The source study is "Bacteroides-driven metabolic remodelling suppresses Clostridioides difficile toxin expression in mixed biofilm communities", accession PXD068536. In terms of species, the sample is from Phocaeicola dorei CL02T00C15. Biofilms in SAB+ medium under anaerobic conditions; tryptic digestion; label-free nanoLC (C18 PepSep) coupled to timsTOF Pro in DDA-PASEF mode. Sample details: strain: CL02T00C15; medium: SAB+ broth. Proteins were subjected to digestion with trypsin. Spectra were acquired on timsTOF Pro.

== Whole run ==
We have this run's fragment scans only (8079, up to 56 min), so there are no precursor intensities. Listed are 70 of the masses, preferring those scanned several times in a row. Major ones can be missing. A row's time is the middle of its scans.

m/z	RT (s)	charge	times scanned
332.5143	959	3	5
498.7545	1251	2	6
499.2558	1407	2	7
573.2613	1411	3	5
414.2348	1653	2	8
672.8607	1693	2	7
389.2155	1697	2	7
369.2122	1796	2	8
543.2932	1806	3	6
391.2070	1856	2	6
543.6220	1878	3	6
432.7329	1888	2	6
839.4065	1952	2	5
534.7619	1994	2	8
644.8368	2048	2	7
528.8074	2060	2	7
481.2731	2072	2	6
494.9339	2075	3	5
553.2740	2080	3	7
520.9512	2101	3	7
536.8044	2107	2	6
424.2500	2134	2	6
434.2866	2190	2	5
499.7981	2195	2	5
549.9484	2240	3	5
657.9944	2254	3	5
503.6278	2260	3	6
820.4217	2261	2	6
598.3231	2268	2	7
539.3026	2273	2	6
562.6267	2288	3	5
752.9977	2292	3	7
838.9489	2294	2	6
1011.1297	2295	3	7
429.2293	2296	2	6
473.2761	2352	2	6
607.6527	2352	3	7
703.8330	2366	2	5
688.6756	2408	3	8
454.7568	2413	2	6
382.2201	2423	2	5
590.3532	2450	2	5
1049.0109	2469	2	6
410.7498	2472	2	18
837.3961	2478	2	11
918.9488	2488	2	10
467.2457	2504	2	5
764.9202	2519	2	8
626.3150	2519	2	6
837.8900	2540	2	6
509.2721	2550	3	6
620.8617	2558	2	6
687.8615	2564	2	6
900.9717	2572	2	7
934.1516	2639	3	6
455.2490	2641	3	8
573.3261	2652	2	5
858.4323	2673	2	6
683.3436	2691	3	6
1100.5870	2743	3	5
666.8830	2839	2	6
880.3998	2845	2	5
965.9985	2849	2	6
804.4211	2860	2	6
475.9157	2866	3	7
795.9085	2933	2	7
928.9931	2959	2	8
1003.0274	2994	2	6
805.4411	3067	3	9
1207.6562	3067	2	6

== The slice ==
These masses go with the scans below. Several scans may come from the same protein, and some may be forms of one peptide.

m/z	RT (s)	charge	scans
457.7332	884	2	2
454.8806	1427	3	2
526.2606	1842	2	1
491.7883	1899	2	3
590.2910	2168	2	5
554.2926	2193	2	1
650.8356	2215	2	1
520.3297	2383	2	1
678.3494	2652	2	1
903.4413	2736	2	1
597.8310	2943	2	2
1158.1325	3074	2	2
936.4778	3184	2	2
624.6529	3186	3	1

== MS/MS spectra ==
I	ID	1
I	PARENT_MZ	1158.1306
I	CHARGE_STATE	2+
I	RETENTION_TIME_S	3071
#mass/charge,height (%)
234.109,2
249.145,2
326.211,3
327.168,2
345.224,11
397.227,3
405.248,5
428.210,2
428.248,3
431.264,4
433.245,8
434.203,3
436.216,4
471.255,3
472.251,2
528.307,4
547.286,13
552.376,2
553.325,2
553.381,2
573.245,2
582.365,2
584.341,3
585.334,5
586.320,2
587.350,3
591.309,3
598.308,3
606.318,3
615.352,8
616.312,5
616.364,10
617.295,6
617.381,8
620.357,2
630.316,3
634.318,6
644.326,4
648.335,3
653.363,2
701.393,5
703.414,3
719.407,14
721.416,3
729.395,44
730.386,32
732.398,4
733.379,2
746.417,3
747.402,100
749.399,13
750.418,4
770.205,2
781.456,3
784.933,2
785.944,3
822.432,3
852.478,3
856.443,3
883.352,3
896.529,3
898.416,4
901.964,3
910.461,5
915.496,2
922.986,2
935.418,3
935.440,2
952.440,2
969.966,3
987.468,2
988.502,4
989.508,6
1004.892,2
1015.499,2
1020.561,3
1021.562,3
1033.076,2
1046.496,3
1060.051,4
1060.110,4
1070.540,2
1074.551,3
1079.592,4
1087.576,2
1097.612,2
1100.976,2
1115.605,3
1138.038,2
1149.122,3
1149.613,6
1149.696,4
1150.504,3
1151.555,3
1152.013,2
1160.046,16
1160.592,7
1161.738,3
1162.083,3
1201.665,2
ID: LYGVNSIPATVLVDQEGTIVAR, 90%
Identified fragments: 345.22 (y3); 405.25 (a4); 433.25 (b4); 434.20 (internal YGVN); 547.29 (b5); 616.31 (b6-H2O); 617.30 (b6-NH3); 634.32 (b6); 719.41 (a7); 729.40 (b7-H2O); 747.40 (b7); 784.93 (y15++); 856.44 (y8-NH3); 915.50 (b9); 988.50 (y9); 1070.54 (y10-NH3); 1087.58 (y10); 1115.61 (b11); 1149.12 (prec-H2O++); 1149.61 (prec-NH3++)

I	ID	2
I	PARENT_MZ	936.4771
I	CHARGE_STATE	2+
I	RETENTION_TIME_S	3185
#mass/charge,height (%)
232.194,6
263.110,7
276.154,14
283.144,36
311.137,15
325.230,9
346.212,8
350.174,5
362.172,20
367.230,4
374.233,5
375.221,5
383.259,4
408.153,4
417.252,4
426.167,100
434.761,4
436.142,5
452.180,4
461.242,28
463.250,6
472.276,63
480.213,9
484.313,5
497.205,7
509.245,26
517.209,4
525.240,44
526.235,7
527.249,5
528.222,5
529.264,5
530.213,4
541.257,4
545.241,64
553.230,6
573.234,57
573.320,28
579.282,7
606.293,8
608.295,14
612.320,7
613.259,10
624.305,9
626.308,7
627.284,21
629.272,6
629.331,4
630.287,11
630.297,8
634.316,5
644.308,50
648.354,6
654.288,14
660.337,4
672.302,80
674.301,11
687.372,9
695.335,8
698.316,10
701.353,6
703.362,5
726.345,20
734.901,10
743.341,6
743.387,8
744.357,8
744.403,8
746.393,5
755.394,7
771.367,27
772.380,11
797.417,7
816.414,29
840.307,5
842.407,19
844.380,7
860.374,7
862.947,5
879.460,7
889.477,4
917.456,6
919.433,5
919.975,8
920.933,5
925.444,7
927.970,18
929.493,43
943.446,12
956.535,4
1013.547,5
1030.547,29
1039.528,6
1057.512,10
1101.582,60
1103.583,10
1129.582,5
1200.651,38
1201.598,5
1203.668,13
ID: FYDFVVATLENTPVKE, 99%
Identified fragments: 276.15 (y2); 283.14 (a2); 311.14 (b2); 346.21 (internal FVV); 362.17 (internal DFV); 375.22 (y3); 408.15 (b3-H2O); 417.25 (internal FVVA); 426.17 (b3); 461.24 (internal DFVV); 472.28 (y4); 545.24 (a4); 573.23 (b4); 573.32 (y5); 644.31 (a5); 654.29 (b5-H2O); 672.30 (b5); 687.37 (y6); 771.37 (b6); 816.41 (y7); 842.41 (b7); 862.95 (b15++); 925.44 (b8-H2O); 927.97 (prec-NH3++); 929.49 (y8); 943.45 (b8); 1030.55 (y9); 1101.58 (y10); 1200.65 (y11)

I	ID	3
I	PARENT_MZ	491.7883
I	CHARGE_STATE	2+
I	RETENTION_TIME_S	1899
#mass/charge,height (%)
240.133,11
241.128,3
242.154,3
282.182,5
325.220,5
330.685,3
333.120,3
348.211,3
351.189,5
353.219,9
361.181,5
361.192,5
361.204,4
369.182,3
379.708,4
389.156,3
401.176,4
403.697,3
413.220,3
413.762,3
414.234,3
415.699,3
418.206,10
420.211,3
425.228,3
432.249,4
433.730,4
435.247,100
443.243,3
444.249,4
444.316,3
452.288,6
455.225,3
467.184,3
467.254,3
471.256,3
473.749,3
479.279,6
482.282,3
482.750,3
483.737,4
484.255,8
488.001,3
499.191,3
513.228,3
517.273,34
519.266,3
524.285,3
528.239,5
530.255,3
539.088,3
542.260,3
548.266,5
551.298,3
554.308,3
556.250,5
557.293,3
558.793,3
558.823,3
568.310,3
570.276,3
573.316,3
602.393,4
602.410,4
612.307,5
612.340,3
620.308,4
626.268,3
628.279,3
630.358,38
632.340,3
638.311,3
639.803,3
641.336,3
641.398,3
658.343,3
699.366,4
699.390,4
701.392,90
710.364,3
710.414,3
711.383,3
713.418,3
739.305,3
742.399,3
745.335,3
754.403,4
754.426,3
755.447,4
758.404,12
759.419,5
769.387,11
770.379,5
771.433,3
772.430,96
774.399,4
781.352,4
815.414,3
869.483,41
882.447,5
ID: IPAALVNER, 99%
Identified fragments: 240.13 (internal PAA); 282.18 (b3); 353.22 (b4); 401.18 (y3-NH3); 418.21 (y3); 435.25 (y8++); 452.29 (internal PAALV); 517.27 (y4); 612.34 (y5-H2O); 630.36 (y5); 701.39 (y6); 754.43 (y7-H2O); 772.43 (y7); 869.48 (y8)

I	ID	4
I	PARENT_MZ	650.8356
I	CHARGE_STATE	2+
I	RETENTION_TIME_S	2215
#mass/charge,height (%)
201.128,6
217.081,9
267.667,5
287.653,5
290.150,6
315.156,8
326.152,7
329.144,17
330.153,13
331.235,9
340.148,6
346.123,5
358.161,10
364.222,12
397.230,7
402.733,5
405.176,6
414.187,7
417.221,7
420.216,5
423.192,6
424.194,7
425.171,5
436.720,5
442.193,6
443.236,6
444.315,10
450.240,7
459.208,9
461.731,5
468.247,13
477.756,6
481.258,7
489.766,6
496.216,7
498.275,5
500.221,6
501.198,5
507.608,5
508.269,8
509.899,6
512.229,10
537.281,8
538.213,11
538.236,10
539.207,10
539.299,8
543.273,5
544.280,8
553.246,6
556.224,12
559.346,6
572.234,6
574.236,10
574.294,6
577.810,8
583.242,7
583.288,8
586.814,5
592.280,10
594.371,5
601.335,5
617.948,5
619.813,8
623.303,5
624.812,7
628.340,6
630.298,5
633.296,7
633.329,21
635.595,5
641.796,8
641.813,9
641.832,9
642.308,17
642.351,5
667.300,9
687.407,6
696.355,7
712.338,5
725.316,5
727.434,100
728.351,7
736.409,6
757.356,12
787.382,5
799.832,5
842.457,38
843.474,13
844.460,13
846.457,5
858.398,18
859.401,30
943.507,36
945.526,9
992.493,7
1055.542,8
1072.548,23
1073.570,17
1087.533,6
ID: EVETDPADIALK, 99%
Identified fragments: 331.24 (y3); 340.15 (b3-H2O); 346.12 (internal ETD); 358.16 (b3); 364.22 (y7++); 444.32 (y4); 459.21 (b4); 468.25 (internal PADIA); 556.22 (b5-H2O); 559.35 (y5); 574.24 (b5); 577.81 (y11-NH3++); 641.83 (prec-H2O++); 727.43 (y7); 842.46 (y8); 943.51 (y9); 1072.55 (y10)

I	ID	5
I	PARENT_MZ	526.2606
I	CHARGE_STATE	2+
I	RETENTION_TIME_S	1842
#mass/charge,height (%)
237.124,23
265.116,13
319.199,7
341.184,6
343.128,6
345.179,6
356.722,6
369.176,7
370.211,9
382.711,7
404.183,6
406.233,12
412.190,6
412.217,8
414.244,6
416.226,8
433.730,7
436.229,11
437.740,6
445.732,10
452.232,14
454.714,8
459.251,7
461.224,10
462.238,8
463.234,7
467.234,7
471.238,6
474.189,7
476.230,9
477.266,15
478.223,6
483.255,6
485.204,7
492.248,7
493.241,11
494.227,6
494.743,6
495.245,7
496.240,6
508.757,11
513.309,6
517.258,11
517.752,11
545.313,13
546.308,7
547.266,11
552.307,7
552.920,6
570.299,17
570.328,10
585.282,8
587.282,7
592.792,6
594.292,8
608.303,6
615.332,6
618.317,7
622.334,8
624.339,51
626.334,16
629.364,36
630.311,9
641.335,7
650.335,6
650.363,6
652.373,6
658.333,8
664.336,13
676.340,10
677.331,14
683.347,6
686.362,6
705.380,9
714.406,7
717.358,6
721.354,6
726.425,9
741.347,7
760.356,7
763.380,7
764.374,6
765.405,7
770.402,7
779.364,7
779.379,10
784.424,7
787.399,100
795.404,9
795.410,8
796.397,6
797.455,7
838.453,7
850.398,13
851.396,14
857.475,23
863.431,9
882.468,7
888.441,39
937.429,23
ID: YTYFASTAK, 99%
Identified fragments: 237.12 (a2); 265.12 (b2); 319.20 (y3); 406.23 (y4); 412.19 (internal TYF); 459.25 (y5-H2O); 477.27 (y5); 517.26 (prec-H2O++); 517.75 (prec-NH3++); 624.34 (y6); 787.40 (y7); 888.44 (y8)

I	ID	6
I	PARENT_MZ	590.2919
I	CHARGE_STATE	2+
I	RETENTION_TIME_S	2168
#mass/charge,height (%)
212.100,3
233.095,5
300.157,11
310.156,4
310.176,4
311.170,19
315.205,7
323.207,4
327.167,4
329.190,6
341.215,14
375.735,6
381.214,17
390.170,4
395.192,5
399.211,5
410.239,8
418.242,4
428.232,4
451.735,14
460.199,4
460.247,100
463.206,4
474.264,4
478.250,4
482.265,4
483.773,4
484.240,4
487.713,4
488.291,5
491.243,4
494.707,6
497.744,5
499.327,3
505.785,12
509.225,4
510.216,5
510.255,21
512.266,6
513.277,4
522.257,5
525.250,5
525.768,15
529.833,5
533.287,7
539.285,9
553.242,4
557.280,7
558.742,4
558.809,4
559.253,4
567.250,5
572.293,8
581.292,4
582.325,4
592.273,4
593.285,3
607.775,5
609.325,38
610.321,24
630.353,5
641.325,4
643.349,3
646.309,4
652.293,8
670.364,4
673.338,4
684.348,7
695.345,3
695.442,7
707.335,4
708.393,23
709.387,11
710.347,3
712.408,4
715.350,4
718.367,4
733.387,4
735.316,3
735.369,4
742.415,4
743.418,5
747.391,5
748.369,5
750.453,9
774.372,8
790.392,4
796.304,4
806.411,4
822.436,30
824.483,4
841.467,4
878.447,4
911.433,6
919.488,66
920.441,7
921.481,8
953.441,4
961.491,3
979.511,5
ID: EMPNVVEAYK, 99%
Identified fragments: 233.10 (a2); 300.16 (internal VEA); 310.18 (y2); 311.17 (internal PNV); 381.21 (y3); 410.24 (internal PNVV); 451.74 (y8-NH3++); 460.25 (y8++); 510.26 (y4); 525.77 (y9++); 539.29 (internal PNVVE); 553.24 (b5-H2O); 609.33 (y5); 610.32 (internal PNVVEA); 708.39 (y6); 822.44 (y7); 919.49 (y8)

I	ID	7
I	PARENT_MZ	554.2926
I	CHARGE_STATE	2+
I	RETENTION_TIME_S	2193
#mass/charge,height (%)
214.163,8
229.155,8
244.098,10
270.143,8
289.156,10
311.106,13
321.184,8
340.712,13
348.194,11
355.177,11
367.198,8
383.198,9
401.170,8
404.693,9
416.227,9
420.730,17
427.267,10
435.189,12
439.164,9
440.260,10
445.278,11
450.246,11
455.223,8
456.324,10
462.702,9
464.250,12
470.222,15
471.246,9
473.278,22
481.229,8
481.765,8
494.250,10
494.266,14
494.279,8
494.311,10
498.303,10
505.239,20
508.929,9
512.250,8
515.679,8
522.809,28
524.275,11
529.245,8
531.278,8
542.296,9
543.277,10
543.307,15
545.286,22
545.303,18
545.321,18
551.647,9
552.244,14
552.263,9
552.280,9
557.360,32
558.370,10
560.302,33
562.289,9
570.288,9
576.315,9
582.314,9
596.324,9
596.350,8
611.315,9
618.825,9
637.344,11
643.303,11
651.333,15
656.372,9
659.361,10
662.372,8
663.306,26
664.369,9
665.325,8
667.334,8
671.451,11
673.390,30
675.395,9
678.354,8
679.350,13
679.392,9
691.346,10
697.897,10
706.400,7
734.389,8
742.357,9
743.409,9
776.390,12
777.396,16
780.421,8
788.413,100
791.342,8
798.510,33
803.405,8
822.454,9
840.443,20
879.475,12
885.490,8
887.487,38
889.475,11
ID: GYVDIDGLQK, 98%
Identified fragments: 401.17 (internal DIDG); 427.27 (y4-H2O); 435.19 (b4); 445.28 (y4); 542.30 (y5-H2O); 543.28 (y5-NH3); 545.29 (prec-H2O++); 560.30 (y5); 663.31 (b6); 673.39 (y6); 788.41 (y7); 887.49 (y8)

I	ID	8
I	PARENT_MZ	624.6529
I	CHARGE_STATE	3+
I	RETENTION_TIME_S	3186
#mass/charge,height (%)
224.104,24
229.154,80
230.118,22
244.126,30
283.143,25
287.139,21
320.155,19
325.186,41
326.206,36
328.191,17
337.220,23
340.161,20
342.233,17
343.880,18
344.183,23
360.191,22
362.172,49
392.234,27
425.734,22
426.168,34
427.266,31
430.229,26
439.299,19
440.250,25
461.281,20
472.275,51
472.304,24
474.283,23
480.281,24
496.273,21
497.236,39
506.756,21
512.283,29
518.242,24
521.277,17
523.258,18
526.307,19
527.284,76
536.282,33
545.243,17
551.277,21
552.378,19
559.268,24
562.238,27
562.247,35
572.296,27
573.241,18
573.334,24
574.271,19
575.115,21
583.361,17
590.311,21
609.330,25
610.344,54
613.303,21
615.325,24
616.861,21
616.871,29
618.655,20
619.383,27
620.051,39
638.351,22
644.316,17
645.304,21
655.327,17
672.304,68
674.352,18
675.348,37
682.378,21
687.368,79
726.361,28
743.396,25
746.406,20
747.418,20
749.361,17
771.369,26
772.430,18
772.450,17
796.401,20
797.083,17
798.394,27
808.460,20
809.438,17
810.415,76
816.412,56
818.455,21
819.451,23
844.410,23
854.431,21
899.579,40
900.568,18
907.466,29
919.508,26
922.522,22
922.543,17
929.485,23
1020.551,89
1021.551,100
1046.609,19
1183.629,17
Same neutral mass as scan 2, at another charge and at about the same time. Shared peaks include scan 2's b4, b5, b6, y4, y5, y6, y7 and y8.
ID: FYDFVVATLENTPVKE, 99%
Identified fragments: 283.14 (a2); 344.18 (y6++); 426.17 (b3); 472.28 (y4); 521.28 (y14+++); 545.24 (a4); 573.24 (b4); 573.33 (y5); 618.66 (prec-H2O+++); 672.30 (b5); 687.37 (y6); 771.37 (b6); 798.39 (y7-H2O); 816.41 (y7); 854.43 (b15-NH3++); 929.49 (y8); 1183.63 (y11-NH3)

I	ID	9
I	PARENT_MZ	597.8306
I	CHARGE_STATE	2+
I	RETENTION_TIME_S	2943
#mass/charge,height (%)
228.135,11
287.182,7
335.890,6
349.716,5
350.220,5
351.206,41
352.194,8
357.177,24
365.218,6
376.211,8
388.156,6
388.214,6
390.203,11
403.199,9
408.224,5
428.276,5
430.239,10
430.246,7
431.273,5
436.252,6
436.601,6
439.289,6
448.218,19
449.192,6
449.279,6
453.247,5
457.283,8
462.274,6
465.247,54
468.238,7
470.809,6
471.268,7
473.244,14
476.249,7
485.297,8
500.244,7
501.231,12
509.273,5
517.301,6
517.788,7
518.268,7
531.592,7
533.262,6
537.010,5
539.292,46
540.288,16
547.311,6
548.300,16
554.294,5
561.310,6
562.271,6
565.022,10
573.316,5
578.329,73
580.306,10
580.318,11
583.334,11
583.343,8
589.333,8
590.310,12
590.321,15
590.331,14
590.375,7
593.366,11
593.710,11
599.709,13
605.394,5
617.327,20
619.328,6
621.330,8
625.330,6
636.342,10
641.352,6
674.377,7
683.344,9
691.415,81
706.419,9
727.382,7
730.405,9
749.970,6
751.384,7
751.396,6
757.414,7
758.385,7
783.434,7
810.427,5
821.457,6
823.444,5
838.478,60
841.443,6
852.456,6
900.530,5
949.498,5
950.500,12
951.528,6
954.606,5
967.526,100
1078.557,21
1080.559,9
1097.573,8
ID: VQEFLLNFGK, 99%
Identified fragments: 228.14 (b2); 351.21 (y3); 357.18 (b3); 390.20 (internal EFL); 448.22 (y4-NH3); 465.25 (y4); 539.29 (y9-H2O++); 548.30 (y9++); 561.31 (y5-NH3); 578.33 (y5); 589.33 (a5); 617.33 (b5); 674.38 (y6-NH3); 691.42 (y6); 730.41 (b6); 821.46 (y7-NH3); 838.48 (y7); 949.50 (y8-H2O); 950.50 (y8-NH3); 967.53 (y8); 1078.56 (y9-NH3)

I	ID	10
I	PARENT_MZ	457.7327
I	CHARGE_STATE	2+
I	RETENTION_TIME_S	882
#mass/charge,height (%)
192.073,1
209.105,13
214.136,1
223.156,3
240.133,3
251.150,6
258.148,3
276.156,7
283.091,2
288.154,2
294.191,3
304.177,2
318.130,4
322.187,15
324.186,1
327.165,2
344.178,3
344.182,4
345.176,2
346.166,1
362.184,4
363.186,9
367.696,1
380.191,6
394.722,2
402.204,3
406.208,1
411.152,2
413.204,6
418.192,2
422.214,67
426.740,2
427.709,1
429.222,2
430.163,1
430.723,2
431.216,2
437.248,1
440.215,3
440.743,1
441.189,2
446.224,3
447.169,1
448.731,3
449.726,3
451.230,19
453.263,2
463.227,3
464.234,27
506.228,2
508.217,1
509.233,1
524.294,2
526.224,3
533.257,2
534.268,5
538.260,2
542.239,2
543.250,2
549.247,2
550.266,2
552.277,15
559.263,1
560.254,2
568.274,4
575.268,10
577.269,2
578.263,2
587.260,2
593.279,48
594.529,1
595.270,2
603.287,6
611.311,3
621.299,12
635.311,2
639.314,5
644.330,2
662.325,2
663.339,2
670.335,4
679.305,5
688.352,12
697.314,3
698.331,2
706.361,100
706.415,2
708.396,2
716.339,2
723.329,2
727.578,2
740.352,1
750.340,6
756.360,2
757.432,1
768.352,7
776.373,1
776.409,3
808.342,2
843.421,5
ID: AHIETSEK, 99%
Identified fragments: 209.11 (b2); 223.16 (internal HI-CO); 251.15 (internal HI); 258.15 (y2-H2O); 276.16 (y2); 294.19 (a3); 304.18 (b3-H2O); 318.13 (internal ETS); 322.19 (b3); 344.18 (internal IET); 345.18 (y3-H2O); 362.18 (internal HIE-H2O); 363.19 (y3); 380.19 (internal HIE); 413.20 (y7-H2O++); 422.21 (y7++); 431.22 (internal IETS); 446.22 (y4-H2O); 447.17 (internal ETSE); 448.73 (prec-H2O++); 451.23 (b4); 464.23 (y4); 534.27 (b5-H2O); 552.28 (b5); 575.27 (y5-H2O); 593.28 (y5); 611.31 (a6); 621.30 (b6-H2O); 639.31 (b6); 688.35 (y6-H2O); 706.36 (y6); 740.35 (a7); 750.34 (b7-H2O); 768.35 (b7); 843.42 (y7)

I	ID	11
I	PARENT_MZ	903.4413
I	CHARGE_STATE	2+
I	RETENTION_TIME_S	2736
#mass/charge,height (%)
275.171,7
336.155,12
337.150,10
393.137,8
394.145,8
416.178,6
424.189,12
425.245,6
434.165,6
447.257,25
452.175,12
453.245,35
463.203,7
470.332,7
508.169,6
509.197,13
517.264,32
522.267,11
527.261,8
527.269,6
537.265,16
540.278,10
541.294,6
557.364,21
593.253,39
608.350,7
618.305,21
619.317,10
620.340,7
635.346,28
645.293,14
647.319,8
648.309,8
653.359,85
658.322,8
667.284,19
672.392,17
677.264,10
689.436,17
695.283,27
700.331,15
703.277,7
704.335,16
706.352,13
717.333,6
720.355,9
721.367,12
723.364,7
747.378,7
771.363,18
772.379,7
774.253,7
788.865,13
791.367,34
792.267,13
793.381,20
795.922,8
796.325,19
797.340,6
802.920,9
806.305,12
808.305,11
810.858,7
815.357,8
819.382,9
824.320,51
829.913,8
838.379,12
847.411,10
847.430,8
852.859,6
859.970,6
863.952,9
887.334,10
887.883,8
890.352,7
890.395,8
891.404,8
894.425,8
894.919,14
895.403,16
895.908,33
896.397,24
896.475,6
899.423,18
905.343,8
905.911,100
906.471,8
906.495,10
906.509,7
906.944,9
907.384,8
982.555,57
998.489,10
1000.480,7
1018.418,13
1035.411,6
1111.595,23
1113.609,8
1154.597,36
ID: SGGYSGWEPNVDSPILK, 99%
Identified fragments: 434.17 (b5-H2O); 452.18 (b5); 470.33 (y4); 509.20 (b6); 557.36 (y5); 667.28 (a7); 672.39 (y6); 677.26 (b7-H2O); 695.28 (b7); 721.37 (y13++); 796.33 (a8); 806.31 (b8-H2O); 824.32 (b8); 894.43 (prec-H2O++); 894.92 (prec-NH3++); 982.56 (y9); 1035.41 (b10); 1111.60 (y10)

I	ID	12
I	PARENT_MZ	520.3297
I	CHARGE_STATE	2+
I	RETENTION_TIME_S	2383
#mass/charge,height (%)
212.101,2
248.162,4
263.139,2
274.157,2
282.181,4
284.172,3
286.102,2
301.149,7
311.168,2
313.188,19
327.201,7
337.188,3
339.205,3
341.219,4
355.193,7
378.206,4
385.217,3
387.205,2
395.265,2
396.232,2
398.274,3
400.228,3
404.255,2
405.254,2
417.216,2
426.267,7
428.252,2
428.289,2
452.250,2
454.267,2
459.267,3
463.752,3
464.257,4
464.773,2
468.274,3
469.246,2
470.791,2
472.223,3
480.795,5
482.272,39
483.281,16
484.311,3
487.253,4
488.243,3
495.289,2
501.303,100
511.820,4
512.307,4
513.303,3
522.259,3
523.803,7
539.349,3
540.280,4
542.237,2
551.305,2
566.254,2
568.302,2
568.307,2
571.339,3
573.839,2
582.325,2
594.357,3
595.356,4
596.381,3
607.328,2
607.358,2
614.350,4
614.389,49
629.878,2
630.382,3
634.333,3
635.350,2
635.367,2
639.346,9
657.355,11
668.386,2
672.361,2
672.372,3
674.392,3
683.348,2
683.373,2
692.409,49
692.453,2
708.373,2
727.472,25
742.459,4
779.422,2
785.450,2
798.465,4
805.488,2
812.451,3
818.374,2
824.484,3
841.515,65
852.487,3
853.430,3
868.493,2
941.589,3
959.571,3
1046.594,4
ID: VVNIIPGVTK, 99%
Identified fragments: 248.16 (y2); 313.19 (b3); 327.20 (internal VNI); 341.22 (internal NII); 398.27 (a4); 404.26 (y4); 426.27 (b4); 470.79 (y9++); 501.30 (y5); 511.82 (prec-NH3++); 539.35 (b5); 596.38 (y6-H2O); 614.39 (y6); 727.47 (y7); 824.48 (y8-NH3); 841.52 (y8)

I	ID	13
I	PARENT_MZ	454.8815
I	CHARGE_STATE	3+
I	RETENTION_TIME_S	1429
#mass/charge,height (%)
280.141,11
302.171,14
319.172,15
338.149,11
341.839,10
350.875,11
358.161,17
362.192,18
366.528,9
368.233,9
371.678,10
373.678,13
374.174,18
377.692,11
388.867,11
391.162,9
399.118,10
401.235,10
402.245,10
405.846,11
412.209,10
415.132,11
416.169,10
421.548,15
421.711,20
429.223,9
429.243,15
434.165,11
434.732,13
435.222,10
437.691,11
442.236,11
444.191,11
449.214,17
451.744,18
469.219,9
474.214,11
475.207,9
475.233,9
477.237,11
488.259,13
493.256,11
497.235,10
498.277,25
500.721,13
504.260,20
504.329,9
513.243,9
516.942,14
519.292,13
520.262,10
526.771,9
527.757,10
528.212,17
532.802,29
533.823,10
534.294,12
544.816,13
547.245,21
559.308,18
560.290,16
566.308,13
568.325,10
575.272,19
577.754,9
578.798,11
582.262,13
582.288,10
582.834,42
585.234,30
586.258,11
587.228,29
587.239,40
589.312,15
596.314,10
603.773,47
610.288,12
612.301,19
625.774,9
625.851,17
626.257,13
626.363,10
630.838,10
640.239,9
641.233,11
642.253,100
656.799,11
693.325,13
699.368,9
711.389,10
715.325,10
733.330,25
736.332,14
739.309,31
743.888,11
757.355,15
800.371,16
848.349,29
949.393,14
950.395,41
ID: GVGSITDNDGHYK, 99%
Identified fragments: 358.16 (y6-H2O++); 416.17 (y7-NH3++); 429.22 (y3-H2O); 449.21 (prec-NH3+++); 475.21 (y8++); 504.26 (y4); 575.27 (y10++); 603.77 (y11++); 612.30 (b7-H2O); 715.33 (y6-H2O); 733.33 (y6); 848.35 (y7); 949.39 (y8)

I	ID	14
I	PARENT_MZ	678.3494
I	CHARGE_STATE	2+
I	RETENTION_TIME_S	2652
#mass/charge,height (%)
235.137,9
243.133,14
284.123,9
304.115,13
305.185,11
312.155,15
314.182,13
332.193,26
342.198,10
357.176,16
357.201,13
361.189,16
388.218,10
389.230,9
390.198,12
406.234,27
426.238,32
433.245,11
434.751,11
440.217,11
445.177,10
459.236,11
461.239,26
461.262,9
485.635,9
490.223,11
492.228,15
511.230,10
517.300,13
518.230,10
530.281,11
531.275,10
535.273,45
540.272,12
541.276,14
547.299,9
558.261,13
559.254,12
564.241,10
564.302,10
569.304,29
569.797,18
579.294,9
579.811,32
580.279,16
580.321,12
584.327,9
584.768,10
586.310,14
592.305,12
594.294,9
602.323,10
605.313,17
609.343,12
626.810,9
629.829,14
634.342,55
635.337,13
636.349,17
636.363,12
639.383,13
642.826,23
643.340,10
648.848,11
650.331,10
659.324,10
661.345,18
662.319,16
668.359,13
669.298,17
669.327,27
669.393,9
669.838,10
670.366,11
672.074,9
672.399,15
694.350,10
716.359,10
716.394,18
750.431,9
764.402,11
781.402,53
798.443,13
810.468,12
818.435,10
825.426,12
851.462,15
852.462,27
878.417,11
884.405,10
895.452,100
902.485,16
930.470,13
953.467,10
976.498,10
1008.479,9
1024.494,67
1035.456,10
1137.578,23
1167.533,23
ID: AFIENFVETGTK, 99%
Identified fragments: 305.19 (y3); 314.18 (b3-H2O); 332.19 (b3); 357.18 (internal IEN); 361.19 (internal NFV); 388.22 (y4-H2O); 406.23 (y4); 433.25 (a4); 461.24 (b4); 535.27 (y5); 558.26 (b5-NH3); 634.34 (y6); 642.83 (y11++); 669.84 (prec-NH3++); 781.40 (y7); 878.42 (y8-NH3); 895.45 (y8); 1024.49 (y9); 1137.58 (y10)

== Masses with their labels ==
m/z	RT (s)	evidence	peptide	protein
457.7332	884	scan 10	AHIETSEK	AhpC/TSA family protein (A0A0K2HN47)
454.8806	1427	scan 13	GVGSITDNDGHYK	Carboxypeptidase-like regulatory domain-containing protein (A0A0K2HNS7)
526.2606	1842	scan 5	YTYFASTAK	Rubrerythrin (A0A076INJ7)
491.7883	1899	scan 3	IPAALVNER	AhpC/TSA family protein (A0A0K2HN47)
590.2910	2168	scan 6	EMPNVVEAYK	AhpC/TSA family protein (A0A0K2HN47)
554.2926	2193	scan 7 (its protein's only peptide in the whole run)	GYVDIDGLQK	Lipoprotein (A0A412ZJN0) (rests on one peptide)
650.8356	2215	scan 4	EVETDPADIALK	Cytosol non-specific dipeptidase (A0AA95HWH5)
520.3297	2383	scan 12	VVNIIPGVTK	Carboxypeptidase-like regulatory domain-containing protein (A0A0K2HNS7)
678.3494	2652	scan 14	AFIENFVETGTK	Carboxypeptidase-like regulatory domain-containing protein (A0A0K2HNS7)
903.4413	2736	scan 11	SGGYSGWEPNVDSPILK	Cytosol non-specific dipeptidase (A0AA95HWH5)
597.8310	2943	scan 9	VQEFLLNFGK	Cytosol non-specific dipeptidase (A0AA95HWH5)
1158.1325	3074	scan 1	LYGVNSIPATVLVDQEGTIVAR	AhpC/TSA family protein (A0A0K2HN47)
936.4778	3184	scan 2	FYDFVVATLENTPVKE	Cytosol non-specific dipeptidase (A0AA95HWH5)
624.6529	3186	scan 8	FYDFVVATLENTPVKE	Cytosol non-specific dipeptidase (A0AA95HWH5)

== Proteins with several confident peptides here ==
- Scans 1, 3, 6 and 10: 4 peptides of AhpC/TSA family protein (CE91St7_38540, A0A0K2HN47). These scans cover residues 201-209, 215-222, 269-278 and 326-347 of its 363 residues.
- Scans 2, 4, 8, 9 and 11: 4 peptides of Cytosol non-specific dipeptidase (QNN11_06165, A0AA95HWH5). These scans cover residues 32-41, 194-205, 393-409 and 471-486 of its 486 residues.
- Scans 12, 13 and 14: 3 peptides of Carboxypeptidase-like regulatory domain-containing protein (DWW04_01155, A0A0K2HNS7). These scans cover residues 50-62, 83-92 and 447-458 of its 857 residues.